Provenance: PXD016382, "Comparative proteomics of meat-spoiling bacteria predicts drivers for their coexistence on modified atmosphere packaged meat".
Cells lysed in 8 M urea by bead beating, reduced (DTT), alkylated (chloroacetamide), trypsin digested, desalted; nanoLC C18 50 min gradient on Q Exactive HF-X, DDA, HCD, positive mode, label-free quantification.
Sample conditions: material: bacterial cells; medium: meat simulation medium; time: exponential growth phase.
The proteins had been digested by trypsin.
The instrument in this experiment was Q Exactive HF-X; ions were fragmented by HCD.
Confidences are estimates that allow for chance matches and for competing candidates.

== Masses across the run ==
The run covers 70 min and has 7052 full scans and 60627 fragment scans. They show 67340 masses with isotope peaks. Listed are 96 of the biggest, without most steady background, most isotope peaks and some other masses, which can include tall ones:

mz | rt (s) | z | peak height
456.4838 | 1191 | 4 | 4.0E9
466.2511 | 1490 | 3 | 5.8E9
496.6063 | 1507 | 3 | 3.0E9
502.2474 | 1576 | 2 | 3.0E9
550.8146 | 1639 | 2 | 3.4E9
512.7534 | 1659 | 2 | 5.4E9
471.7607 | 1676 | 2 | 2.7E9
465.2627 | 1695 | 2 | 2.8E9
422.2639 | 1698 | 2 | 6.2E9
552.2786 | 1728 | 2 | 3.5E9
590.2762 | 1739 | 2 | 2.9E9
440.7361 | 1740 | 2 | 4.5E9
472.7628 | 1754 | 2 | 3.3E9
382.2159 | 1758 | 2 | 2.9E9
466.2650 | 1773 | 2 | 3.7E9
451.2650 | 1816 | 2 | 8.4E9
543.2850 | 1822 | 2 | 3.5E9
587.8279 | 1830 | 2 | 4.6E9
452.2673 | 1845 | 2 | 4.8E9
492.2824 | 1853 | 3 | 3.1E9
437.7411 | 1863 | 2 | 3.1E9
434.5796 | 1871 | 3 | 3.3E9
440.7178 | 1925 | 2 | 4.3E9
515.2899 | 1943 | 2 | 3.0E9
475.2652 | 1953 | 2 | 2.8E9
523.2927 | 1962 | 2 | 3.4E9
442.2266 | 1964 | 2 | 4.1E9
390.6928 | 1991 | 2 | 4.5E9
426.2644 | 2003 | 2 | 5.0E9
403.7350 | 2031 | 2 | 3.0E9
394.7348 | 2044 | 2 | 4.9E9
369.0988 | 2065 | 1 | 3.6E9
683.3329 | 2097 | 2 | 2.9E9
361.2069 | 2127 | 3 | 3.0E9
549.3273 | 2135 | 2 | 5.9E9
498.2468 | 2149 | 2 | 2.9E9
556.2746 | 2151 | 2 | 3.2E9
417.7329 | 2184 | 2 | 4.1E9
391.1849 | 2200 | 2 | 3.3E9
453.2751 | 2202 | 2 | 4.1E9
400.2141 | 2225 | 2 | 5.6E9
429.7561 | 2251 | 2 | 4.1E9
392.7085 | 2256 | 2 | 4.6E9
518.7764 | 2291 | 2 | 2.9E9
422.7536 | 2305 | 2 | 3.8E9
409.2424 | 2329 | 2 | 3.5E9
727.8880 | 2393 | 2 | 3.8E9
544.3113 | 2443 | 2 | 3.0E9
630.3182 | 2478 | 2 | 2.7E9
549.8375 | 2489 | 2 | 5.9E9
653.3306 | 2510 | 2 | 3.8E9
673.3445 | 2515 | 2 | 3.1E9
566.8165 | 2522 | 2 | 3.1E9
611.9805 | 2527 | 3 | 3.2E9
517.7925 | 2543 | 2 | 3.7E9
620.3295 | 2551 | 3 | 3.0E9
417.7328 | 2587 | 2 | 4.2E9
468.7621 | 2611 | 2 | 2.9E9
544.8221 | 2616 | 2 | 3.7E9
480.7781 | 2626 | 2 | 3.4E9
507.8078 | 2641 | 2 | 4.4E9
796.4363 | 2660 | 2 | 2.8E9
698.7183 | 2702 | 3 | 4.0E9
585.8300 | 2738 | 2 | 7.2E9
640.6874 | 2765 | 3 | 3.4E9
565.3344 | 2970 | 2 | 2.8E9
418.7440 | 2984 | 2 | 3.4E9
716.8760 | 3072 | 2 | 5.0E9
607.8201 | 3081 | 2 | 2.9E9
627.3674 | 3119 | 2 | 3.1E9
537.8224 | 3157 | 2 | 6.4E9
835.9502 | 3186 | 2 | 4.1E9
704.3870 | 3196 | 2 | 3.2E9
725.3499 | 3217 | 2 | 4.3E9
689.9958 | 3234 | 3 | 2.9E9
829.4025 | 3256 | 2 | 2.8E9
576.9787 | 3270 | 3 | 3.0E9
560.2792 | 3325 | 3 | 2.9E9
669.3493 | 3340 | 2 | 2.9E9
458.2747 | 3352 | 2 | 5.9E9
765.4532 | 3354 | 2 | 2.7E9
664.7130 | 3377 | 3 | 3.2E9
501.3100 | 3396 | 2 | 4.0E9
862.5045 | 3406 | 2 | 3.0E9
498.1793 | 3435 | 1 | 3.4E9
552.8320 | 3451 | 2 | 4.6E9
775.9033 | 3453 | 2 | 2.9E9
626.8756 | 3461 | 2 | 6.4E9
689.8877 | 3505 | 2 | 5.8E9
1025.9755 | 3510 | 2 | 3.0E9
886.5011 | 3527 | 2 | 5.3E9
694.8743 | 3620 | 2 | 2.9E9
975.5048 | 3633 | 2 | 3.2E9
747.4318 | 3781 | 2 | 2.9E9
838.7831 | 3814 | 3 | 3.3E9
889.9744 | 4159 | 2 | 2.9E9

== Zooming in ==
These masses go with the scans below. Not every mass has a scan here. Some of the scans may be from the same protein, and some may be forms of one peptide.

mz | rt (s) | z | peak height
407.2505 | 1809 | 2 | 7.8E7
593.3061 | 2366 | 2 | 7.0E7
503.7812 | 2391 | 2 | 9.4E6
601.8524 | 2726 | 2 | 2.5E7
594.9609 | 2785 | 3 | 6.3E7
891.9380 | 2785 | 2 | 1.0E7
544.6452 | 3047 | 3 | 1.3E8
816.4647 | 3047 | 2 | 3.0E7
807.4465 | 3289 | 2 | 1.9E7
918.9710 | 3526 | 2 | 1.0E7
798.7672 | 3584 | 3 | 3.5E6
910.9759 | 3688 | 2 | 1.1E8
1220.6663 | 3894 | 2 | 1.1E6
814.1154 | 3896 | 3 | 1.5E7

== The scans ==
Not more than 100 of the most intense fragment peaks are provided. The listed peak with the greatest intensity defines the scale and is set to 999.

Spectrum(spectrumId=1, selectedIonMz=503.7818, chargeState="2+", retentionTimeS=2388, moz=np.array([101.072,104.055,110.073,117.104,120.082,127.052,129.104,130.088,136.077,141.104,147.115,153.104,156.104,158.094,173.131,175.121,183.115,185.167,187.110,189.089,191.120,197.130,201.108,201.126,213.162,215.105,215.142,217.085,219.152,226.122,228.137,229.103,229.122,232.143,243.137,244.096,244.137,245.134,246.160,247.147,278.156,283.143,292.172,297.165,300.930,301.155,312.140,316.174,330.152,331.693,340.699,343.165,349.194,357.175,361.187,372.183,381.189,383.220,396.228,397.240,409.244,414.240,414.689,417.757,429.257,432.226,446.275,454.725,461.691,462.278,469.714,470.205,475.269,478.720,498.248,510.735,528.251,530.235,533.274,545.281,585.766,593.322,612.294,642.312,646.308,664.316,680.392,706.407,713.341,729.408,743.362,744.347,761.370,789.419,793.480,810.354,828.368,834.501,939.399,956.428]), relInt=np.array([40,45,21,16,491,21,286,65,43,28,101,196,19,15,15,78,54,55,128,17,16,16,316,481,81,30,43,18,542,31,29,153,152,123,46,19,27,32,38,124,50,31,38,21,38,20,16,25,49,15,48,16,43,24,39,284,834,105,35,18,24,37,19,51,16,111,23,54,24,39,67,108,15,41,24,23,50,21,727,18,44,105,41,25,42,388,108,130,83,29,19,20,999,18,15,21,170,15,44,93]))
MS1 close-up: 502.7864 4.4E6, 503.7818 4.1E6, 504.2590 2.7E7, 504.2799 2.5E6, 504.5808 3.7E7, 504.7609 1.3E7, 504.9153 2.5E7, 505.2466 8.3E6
Best candidate: GDKLMLAMK (high, 90%)
From: RNA-binding protein (KII88_07650, A0AB35G144)
Fragment annotation:
104.055 Imm-M
129.104 y1-H2O+
130.088 y1-NH3+
147.115 y1+
278.156 y2+
283.143 b3-H2O+
297.165 y5++
301.155 b3+
349.194 y3+
396.228 b4-H2O+
409.244 y7-NH3++
414.240 b4+
417.757 y7++
462.278 y4+
475.269 y8++
528.251 b5-NH3+
545.281 b5+
593.322 y5+
706.407 y6+
729.408 b7+
834.501 y7+
Another precursor seems to contribute: VFPMTAEGR (2+), giving y1+ 175.121, y2+ 232.143, b2+ 247.147, y3+ 361.187, y4+ 432.226, y5+ 533.274, y6+ 664.316, y7+ 761.370

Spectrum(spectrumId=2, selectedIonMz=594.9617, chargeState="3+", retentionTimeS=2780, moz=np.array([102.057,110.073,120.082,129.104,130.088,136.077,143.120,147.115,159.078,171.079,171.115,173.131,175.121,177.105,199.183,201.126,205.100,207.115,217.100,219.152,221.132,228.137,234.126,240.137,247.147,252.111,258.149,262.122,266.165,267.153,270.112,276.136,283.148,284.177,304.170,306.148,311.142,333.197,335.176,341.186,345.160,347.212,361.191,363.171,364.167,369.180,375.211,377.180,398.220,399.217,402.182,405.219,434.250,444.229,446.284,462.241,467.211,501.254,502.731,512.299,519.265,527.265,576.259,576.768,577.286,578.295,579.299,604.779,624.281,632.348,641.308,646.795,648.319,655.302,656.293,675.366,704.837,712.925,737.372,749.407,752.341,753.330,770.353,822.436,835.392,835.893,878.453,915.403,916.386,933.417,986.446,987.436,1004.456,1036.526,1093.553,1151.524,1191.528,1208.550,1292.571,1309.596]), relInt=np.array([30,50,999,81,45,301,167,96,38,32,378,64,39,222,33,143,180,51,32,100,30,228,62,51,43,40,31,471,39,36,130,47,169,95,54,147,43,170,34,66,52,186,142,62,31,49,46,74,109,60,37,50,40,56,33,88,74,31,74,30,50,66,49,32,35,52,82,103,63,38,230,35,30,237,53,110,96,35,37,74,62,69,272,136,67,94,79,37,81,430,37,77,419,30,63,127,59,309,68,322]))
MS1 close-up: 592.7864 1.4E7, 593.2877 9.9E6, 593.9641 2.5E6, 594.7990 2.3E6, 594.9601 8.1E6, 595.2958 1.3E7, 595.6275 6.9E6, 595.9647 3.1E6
Best candidate: IGGFVTGFAYENENHK (very high, 99%)
From: RNA-binding protein (KII88_07650, A0AB35G144)
Fragment annotation:
102.057 Imm-E
110.073 Imm-H
120.082 Imm-F
129.104 y1-H2O+
130.088 y1-NH3+
136.077 Imm-Y
143.120 a2+
147.115 y1+
159.078 internal TG
171.115 b2+
173.131 internal VT-CO
177.105 internal GF-CO
201.126 internal VT
205.100 internal GF
219.152 internal FV-CO
228.137 b3+
240.137 internal VTG-H2O
247.147 internal FV
252.111 internal NH
258.149 internal VTG
262.122 internal GGF
266.165 y2-H2O+
276.136 internal GFA
284.177 y2+
304.170 internal GFV
306.148 internal TGF
347.212 a4+
361.191 internal GGFV
375.211 b4+
398.220 y3+
405.219 internal GFVT
467.211 y7++
502.731 y8++
527.265 y4+
604.779 y10++
624.281 y5-NH3+
632.348 b7+
641.308 y5+
646.795 y11-NH3++
655.302 y11++
704.837 y12++
752.341 y6-H2O+
753.330 y6-NH3+
770.353 y6+
835.392 y15++
835.893 y15++ isotope
915.403 y7-H2O+
916.386 y7-NH3+
933.417 y7+
986.446 y8-H2O+
987.436 y8-NH3+
1004.456 y8+
1151.524 y9+
1191.528 y10-NH3+
1208.550 y10+
1292.571 y11-NH3+
1309.596 y11+

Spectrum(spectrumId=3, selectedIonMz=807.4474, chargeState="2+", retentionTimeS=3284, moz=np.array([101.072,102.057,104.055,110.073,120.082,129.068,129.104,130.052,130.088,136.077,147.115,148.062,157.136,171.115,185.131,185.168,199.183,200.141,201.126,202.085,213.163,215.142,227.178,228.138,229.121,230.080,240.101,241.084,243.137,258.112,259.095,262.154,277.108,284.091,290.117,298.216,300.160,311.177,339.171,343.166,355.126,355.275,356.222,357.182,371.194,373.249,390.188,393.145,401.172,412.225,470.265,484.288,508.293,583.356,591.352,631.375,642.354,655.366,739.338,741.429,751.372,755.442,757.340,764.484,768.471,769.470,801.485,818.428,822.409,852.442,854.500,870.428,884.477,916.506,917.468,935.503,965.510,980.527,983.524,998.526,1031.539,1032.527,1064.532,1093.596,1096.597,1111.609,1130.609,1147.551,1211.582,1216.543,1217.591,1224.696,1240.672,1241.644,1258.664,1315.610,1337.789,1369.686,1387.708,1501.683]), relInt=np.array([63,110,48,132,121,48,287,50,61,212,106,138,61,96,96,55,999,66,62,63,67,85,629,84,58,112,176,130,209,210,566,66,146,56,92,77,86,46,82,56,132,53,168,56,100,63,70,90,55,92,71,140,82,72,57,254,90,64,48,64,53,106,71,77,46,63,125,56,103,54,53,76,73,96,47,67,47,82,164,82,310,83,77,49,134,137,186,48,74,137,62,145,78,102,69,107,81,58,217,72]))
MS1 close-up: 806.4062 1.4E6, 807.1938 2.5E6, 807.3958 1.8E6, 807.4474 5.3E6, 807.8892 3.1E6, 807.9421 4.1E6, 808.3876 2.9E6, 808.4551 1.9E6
Best candidate: IIEQVDDGIKLIEE (very high, 99%)
From: RNA-binding protein (KII88_07650, A0AB35G144)
Fragment annotation:
101.072 Imm-Q
102.057 Imm-E
130.052 y1-H2O+
148.062 y1+
171.115 internal GI
199.183 a2+
200.141 internal QV-CO
215.142 internal IE-CO
227.178 b2+
228.138 internal QV
240.101 internal EQ-H2O
243.137 internal IE
258.112 internal EQ
259.095 y2-H2O+
277.108 y2+
339.171 internal EQV-H2O
343.166 internal QVD
355.275 internal IKL
356.222 b3+
357.182 internal EQV
371.194 internal IEQ
390.188 y3+
401.172 internal DDGI
470.265 internal IEQV
484.288 b4+
583.356 b5+
631.375 y5+
801.485 y7+
870.428 b8+
916.506 y8+
965.510 b9-H2O+
983.524 b9+
1031.539 y9+
1093.596 b10-H2O+
1111.609 b10+
1130.609 y10+
1224.696 b11+
1240.672 y11-H2O+
1241.644 y11-NH3+
1258.664 y11+
1337.789 b12+
1369.686 y12-H2O+
1387.708 y12+

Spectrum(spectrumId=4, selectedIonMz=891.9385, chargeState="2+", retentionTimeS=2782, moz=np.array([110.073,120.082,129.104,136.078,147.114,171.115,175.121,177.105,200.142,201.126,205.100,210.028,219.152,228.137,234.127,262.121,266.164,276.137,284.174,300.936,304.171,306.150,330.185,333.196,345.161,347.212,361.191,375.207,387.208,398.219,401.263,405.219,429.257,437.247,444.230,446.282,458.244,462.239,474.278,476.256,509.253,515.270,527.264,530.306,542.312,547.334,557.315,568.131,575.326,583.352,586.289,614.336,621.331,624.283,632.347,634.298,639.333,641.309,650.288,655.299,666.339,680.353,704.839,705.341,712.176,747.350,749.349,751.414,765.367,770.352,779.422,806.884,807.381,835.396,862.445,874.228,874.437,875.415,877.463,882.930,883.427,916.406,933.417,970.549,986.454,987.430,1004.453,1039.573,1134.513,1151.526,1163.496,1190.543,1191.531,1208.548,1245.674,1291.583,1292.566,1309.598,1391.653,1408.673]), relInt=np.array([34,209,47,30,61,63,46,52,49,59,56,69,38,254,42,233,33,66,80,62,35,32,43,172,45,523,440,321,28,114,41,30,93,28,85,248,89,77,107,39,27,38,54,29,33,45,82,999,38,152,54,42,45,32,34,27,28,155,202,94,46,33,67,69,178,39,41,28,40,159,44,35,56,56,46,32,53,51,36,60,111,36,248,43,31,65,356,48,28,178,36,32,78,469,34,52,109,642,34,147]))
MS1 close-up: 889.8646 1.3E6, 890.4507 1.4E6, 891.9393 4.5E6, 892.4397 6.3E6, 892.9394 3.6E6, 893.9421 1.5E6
The same neutral mass as scan 2, at another charge and at about the same time. The peaks in common include that scan's y7+, y8+, y9+, y10+, y11+, y11++, y12++ and y15++.
Best candidate: IGGFVTGFAYENENHK (very high, 99%)
From: RNA-binding protein (KII88_07650, A0AB35G144)
Fragment annotation:
110.073 Imm-H
120.082 Imm-F
129.104 y1-H2O+
136.078 Imm-Y
147.114 y1+
171.115 b2+
177.105 internal GF-CO
200.142 a3+
201.126 internal VT
205.100 internal GF
228.137 b3+
262.121 internal GGF
266.164 y2-H2O+
276.137 internal GFA
284.174 y2+
304.171 internal GFV
306.150 internal TGF
347.212 a4+
361.191 internal GGFV
375.207 b4+
398.219 y3+
405.219 internal GFVT
446.282 a5+
474.278 b5+
509.253 y4-H2O+
527.264 y4+
547.334 a6+
557.315 b6-H2O+
575.326 b6+
614.336 b7-H2O+
624.283 y5-NH3+
632.347 b7+
641.309 y5+
655.299 y11++
704.839 y12++
705.341 y12++ isotope
770.352 y6+
779.422 b8+
806.884 y14++
807.381 y14++ isotope
835.396 y15++
882.930 p-H2O++
883.427 p-NH3++
933.417 y7+
986.454 y8-H2O+
987.430 y8-NH3+
1004.453 y8+
1151.526 y9+
1190.543 y10-H2O+
1191.531 y10-NH3+
1208.548 y10+
1291.583 y11-H2O+
1292.566 y11-NH3+
1309.598 y11+
1408.673 y12+

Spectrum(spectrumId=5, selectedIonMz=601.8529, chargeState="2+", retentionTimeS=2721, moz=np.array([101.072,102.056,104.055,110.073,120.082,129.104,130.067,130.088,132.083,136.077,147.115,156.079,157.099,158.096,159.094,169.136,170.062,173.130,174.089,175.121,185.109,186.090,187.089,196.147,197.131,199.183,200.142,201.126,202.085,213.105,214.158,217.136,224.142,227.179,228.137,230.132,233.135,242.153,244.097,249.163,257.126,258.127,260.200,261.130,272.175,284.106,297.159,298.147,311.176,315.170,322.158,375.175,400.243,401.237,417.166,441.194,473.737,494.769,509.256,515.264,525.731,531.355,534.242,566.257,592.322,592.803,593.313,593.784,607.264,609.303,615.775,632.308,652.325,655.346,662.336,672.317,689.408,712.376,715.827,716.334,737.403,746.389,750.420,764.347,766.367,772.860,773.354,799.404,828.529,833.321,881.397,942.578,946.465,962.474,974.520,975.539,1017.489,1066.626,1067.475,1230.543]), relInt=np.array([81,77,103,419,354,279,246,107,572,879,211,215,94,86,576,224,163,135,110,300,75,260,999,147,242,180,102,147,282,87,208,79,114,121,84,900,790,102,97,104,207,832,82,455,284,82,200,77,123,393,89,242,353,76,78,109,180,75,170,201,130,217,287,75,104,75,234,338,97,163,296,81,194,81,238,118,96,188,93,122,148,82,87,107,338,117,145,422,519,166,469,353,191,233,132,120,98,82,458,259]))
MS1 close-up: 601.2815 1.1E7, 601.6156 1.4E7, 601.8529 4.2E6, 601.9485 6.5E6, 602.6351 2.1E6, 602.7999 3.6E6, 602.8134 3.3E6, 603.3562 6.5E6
Best candidate: M[+15.9949]INPTVGTIIK (high, 90%)
From: RNA-binding protein (KII88_07650, A0AB35G144)
Fragment annotation:
104.055 Imm-M
129.104 y1-H2O+
130.088 y1-NH3+
147.115 y1+
197.131 b2-CH4SO+
233.135 a2+
260.200 y2+
261.130 b2+
311.176 b3-CH4SO+
375.175 b3+
531.355 y5+
828.529 y8+
942.578 y9+
Another precursor seems to contribute: AWNSLYWDNHDQPR (3+), giving y1+ 175.121, b2+ 258.127, y2+ 272.175, y4+ 515.264, y5+ 652.325, y6+ 766.367, y7+ 881.397, y8+ 1067.475, y9+ 1230.543

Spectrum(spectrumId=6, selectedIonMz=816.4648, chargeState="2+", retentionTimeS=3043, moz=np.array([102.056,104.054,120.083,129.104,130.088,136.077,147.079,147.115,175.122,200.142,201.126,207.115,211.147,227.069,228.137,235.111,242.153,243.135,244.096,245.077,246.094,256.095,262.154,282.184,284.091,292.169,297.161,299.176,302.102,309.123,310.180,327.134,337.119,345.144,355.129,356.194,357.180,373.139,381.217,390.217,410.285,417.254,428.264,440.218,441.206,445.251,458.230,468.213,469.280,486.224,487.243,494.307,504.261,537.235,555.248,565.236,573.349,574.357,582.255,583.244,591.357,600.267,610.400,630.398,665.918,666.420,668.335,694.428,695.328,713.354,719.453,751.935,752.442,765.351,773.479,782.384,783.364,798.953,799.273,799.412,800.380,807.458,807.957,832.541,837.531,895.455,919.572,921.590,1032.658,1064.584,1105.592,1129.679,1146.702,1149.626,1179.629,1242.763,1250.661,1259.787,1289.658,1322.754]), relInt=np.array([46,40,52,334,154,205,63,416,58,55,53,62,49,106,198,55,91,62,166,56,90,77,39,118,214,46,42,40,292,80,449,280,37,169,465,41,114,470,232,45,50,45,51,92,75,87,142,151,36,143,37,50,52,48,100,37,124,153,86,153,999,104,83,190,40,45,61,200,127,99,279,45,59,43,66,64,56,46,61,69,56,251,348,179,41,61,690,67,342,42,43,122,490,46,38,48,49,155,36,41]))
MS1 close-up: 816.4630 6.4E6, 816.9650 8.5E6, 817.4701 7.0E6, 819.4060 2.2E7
Best candidate: EDGALNLSLKPLAYK (very high, 99%)
From: RNA-binding protein (KII88_07650, A0AB35G144)
Fragment annotation:
102.056 a1+
129.104 y1-H2O+
130.088 y1-NH3+
136.077 Imm-Y
147.115 y1+
200.142 internal LN-CO
201.126 internal LS
207.115 internal AY-CO
211.147 internal PL
227.069 b2-H2O+
228.137 internal LN
235.111 internal AY
242.153 internal GAL
244.096 internal DGA
245.077 b2+
282.184 internal PLA
284.091 b3-H2O+
292.169 y2-H2O+
299.176 internal ALN
302.102 b3+
310.180 y2+
345.144 a4+
355.129 b4-H2O+
357.180 internal DGAL
373.139 b4+
381.217 y3+
445.251 internal PLAY
458.230 a5+
468.213 b5-H2O+
486.224 b5+
494.307 y4+
582.255 b6-H2O+
583.244 b6-NH3+
591.357 y5+
600.267 b6+
630.398 y11++
665.918 y12++
666.420 y12++ isotope
694.428 y13++
713.354 b7+
719.453 y6+
751.935 y14++
752.442 y14++ isotope
782.384 b8-H2O+
783.364 b8-NH3+
800.380 b8+
807.458 p-H2O++
807.957 p-NH3++
832.541 y7+
895.455 b9-H2O+
919.572 y8+
1032.658 y9+
1129.679 y10-NH3+
1146.702 y10+
1242.763 y11-NH3+
1259.787 y11+
1322.754 b13+

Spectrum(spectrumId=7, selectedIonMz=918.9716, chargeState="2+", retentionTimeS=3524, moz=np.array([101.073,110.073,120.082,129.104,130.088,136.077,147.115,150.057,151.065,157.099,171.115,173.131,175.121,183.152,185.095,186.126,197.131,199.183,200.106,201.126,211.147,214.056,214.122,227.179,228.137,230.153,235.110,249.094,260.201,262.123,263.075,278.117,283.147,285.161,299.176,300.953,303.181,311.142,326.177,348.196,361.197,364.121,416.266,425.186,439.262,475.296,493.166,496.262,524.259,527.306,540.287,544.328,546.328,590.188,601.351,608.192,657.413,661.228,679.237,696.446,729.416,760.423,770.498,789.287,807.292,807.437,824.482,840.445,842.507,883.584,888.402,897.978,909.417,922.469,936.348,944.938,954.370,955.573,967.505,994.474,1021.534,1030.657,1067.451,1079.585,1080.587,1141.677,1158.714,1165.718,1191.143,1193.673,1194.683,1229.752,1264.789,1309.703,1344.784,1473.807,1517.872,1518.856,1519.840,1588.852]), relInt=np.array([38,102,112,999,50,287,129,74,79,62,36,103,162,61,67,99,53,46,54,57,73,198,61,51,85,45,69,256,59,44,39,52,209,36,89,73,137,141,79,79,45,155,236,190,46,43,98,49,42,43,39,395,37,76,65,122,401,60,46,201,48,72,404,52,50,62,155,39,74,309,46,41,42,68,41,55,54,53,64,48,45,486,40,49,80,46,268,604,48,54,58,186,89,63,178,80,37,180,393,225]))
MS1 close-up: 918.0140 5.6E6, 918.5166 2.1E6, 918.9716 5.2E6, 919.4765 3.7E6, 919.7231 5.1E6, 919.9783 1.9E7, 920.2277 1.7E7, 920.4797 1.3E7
Best candidate: TM[+15.9949]DEDAQFLLLQLQR (very high, 99%)
From: RNA-binding protein (KII88_07650, A0AB35G144)
Fragment annotation:
101.073 Imm-Q
120.082 Imm-F
175.121 y1+
185.095 b2-CH4SO+
249.094 b2+
303.181 y2+
364.121 b3+
416.266 y3+
493.166 b4+
544.328 y4+
590.188 b5-H2O+
608.192 b5+
657.413 y5+
661.228 b6-H2O+
679.237 b6+
770.498 y6+
789.287 b7-H2O+
807.292 b7+
883.584 y7+
936.348 b8-H2O+
954.370 b8+
1030.657 y8+
1067.451 b9+
1158.714 y9+
1229.752 y10+
1344.784 y11+
1588.852 y13+

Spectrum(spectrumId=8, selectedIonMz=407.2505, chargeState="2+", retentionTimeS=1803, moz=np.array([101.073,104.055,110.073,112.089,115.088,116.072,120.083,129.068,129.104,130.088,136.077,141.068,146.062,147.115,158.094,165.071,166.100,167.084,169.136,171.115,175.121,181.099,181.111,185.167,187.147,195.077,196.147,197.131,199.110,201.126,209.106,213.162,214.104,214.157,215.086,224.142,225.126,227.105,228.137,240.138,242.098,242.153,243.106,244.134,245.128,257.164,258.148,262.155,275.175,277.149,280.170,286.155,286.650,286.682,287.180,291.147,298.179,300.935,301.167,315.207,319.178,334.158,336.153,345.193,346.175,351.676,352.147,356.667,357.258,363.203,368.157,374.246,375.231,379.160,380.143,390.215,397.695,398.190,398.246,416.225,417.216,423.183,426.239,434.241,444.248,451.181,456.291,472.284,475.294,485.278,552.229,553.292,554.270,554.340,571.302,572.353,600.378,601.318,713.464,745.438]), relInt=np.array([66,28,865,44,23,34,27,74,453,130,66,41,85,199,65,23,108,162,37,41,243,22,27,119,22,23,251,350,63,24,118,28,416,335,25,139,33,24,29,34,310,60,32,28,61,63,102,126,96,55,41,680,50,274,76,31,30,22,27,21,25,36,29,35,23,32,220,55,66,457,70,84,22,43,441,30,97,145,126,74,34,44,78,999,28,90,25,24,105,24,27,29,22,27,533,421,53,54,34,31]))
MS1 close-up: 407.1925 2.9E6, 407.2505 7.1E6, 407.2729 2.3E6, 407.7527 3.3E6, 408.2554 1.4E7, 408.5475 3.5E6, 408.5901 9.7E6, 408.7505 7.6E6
Best candidate: QLPTVQK (high, 85%)
From: RNA-binding protein (KII88_07650, A0AB35G144)
Fragment annotation:
101.073 a1+
129.104 y1-H2O+
130.088 y1-NH3+
147.115 y1+
214.157 a2+
224.142 b2-H2O+
225.126 b2-NH3+
242.153 b2+
257.164 y2-H2O+
258.148 y2-NH3+
275.175 y2+
374.246 y3+
398.246 p-H2O++
475.294 y4+
554.340 y5-H2O+
572.353 y5+

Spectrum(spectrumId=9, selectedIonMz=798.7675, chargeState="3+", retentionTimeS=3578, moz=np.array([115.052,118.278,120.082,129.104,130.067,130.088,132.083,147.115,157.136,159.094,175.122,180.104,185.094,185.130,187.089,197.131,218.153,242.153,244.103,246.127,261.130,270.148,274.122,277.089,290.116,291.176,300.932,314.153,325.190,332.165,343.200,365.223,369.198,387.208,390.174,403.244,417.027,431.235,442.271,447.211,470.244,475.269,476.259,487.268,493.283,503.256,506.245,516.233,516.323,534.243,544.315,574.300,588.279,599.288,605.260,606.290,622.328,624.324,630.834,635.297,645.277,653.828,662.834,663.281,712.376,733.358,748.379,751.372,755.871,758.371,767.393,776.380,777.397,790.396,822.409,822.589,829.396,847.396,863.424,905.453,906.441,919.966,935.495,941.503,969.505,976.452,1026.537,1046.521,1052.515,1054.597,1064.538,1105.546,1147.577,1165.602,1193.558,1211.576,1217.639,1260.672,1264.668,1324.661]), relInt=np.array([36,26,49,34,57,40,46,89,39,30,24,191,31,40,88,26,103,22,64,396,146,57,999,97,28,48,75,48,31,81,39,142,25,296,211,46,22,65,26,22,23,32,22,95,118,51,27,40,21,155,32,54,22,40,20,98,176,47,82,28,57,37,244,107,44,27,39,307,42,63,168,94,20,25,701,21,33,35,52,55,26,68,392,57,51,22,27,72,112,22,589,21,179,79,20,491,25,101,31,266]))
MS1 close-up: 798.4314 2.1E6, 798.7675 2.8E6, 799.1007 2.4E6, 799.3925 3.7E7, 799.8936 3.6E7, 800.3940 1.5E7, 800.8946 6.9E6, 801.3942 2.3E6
Best candidate: IAGTLVITDEYYLGFIHPSQR selected as M+1 (high, 90%)
From: RNA-binding protein (KII88_07650, A0AB35G144)
Fragment annotation:
120.082 Imm-F
157.136 a2+
175.122 y1+
185.130 b2+
242.153 b3+
325.190 b4-H2O+
343.200 b4+
470.244 y4-NH3+
487.268 y4+
624.324 y5+
863.424 y14++
919.966 y15++
941.503 y8+
969.505 y16++
1054.597 y9+
1217.639 y10+

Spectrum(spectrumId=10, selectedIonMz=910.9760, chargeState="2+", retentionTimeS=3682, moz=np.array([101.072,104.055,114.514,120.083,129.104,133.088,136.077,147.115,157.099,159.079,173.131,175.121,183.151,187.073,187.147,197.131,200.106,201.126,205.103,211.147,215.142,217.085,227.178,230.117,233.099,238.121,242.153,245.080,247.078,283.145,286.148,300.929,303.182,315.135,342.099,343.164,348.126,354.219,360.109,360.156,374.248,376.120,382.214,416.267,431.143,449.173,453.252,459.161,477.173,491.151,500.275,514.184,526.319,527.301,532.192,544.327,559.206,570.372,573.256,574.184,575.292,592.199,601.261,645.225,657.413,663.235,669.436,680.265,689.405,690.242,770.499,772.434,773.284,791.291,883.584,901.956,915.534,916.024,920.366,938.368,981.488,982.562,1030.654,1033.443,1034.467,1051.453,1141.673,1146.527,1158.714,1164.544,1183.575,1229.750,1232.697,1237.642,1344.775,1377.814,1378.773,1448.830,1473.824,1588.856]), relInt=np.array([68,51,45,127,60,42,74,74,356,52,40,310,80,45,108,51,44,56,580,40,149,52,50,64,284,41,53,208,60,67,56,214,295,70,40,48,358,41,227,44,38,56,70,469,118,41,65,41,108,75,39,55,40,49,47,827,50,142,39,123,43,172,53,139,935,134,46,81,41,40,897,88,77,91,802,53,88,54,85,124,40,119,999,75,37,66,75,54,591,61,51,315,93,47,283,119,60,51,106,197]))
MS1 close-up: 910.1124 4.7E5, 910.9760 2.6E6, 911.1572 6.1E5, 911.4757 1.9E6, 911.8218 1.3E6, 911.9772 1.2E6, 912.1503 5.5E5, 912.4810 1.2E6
Relative to scan 7, this peptide measures about 15.99 Da lighter. Shared peaks include that scan's y5+, y6+, y7+, y8+, y9+, y10+, y11+ and y13+. Shifted by that mass: scan 7's b2+ to 233.099, b3+ to 348.126, b4+ to 477.173, b5+ to 592.199, b6+ to 663.235.
Best candidate: TMDEDAQFLLLQLQR (very high, 99%)
From: RNA-binding protein (KII88_07650, A0AB35G144)
Fragment annotation:
101.072 Imm-Q
104.055 Imm-M
120.083 Imm-F
159.079 internal DA-CO
175.121 y1+
187.073 internal DA
200.106 internal AQ
205.103 a2+
217.085 internal DE-CO
227.178 internal LL
233.099 b2+
242.153 internal LQ
245.080 internal DE
247.078 internal MD
303.182 y2+
315.135 internal DAQ
342.099 internal DED-H2O
348.126 b3+
360.109 internal DED
374.248 internal FLL
376.120 internal MDE
416.267 y3+
431.143 internal DEDA
449.173 a4+
459.161 b4-H2O+
477.173 b4+
491.151 internal MDED
526.319 y4-H2O+
527.301 y4-NH3+
544.327 y4+
574.184 b5-H2O+
592.199 b5+
645.225 b6-H2O+
657.413 y5+
663.235 b6+
770.499 y6+
773.284 b7-H2O+
791.291 b7+
883.584 y7+
920.366 b8-H2O+
938.368 b8+
1030.654 y8+
1033.443 b9-H2O+
1051.453 b9+
1146.527 b10-H2O+
1158.714 y9+
1164.544 b10+
1229.750 y10+
1344.775 y11+
1473.824 y12+
1588.856 y13+

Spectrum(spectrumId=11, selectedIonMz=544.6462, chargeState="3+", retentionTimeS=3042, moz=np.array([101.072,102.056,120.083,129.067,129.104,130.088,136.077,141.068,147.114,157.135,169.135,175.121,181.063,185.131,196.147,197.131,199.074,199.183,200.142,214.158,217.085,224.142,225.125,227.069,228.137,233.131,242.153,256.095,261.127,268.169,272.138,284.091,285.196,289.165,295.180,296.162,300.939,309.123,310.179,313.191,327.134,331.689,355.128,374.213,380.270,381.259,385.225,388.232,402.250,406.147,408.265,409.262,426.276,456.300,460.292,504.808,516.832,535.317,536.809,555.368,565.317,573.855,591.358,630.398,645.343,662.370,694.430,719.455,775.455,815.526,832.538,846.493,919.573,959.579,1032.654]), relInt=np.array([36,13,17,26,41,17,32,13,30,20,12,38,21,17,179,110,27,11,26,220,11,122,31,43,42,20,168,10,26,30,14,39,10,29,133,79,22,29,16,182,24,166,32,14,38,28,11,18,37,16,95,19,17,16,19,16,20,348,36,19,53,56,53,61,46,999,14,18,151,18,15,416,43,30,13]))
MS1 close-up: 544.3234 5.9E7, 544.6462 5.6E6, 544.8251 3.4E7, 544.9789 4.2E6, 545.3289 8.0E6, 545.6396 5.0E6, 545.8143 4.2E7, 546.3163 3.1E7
The same neutral mass as scan 6, in a different charge state and at about the same time. Recurring here: that scan's y2+, y5+, y6+, y7+, y8+, y9+, y11++ and y13++.
Best candidate: EDGALNLSLKPLAYK (high, 90%)
From: RNA-binding protein (KII88_07650, A0AB35G144)
Fragment annotation:
102.056 a1+
129.104 y1-H2O+
130.088 y1-NH3+
136.077 Imm-Y
147.114 y1+
217.085 a2+
227.069 b2-H2O+
284.091 b3-H2O+
310.179 y2+
355.128 b4-H2O+
460.292 y8++
516.832 y9++
573.855 y10++
591.358 y5+
630.398 y11++
694.430 y13++
719.455 y6+
832.538 y7+
919.573 y8+
1032.654 y9+
Another precursor seems to contribute: QLALPYINR (2+), giving y1+ 175.121, b2+ 242.153, y2+ 289.165, b3+ 313.191, y3+ 402.250, b4+ 426.276, y4+ 565.317, y5+ 662.370, y6+ 775.455, y7+ 846.493, y8+ 959.579

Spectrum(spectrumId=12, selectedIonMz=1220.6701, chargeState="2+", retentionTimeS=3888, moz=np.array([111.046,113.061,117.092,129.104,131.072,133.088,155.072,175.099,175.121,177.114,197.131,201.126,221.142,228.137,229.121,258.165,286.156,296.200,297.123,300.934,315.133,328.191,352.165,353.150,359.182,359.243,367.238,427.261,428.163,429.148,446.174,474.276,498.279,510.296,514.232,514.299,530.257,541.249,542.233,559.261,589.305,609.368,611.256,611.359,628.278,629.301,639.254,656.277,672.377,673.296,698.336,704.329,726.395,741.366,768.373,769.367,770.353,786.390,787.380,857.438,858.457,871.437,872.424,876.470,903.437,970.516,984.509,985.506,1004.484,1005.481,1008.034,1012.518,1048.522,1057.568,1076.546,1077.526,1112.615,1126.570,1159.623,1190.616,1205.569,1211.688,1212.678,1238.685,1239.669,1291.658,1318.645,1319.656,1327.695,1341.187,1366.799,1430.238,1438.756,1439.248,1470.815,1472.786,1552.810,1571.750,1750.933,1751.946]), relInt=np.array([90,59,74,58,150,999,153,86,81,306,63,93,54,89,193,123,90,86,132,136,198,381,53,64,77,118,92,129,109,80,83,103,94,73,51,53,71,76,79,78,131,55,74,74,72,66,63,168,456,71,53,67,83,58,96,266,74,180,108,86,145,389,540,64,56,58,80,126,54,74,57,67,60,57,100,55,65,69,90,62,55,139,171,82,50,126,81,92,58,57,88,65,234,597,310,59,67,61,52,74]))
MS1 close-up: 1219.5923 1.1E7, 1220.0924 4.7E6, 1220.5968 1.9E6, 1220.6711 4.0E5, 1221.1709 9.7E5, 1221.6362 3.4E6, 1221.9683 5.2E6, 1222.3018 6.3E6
Best candidate: DLVVSLDDLPTISTLWPQKGDK (high, 90%)
From: RNA-binding protein (KII88_07650, A0AB35G144)
Fragment annotation:
129.104 y1-H2O+
201.126 a2+
229.121 b2+
328.191 b3+
427.261 b4+
514.299 b5+
609.368 b6-H2O+
672.377 y6+
857.438 b8+
858.457 y7+
970.516 b9+
1159.623 y10+
1470.815 y13+
1750.933 b16-H2O+
1751.946 b16-H2O+ isotope

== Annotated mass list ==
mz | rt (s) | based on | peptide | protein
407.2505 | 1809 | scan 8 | QLPTVQK | RNA-binding protein (A0AB35G144)
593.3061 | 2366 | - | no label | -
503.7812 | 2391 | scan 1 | GDKLMLAMK | RNA-binding protein (A0AB35G144)
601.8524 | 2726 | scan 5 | M[+15.9949]INPTVGTIIK | RNA-binding protein (A0AB35G144)
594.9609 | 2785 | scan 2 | IGGFVTGFAYENENHK | RNA-binding protein (A0AB35G144)
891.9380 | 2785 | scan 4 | IGGFVTGFAYENENHK | RNA-binding protein (A0AB35G144)
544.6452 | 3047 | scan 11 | EDGALNLSLKPLAYK | RNA-binding protein (A0AB35G144)
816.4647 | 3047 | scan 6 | EDGALNLSLKPLAYK | RNA-binding protein (A0AB35G144)
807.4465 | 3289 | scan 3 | IIEQVDDGIKLIEE | RNA-binding protein (A0AB35G144)
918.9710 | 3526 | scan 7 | TM[+15.9949]DEDAQFLLLQLQR | RNA-binding protein (A0AB35G144)
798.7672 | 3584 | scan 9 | IAGTLVITDEYYLGFIHPSQR selected as M+1 | RNA-binding protein (A0AB35G144)
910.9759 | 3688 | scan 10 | TMDEDAQFLLLQLQR | RNA-binding protein (A0AB35G144)
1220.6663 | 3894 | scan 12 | DLVVSLDDLPTISTLWPQKGDK | RNA-binding protein (A0AB35G144)
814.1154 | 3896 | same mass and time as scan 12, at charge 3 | DLVVSLDDLPTISTLWPQKGDK | RNA-binding protein (A0AB35G144)

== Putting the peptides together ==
- Scans 1, 2, 3, 4, 5, 6, 7, 8, 9, 10, 11 and 12: 9 peptides of RNA-binding protein (KII88_07650, A0AB35G144). These scans cover residues 1-11, 44-59, 65-71, 98-125, 167-187, 206-235 and 275-288 of its 288 residues.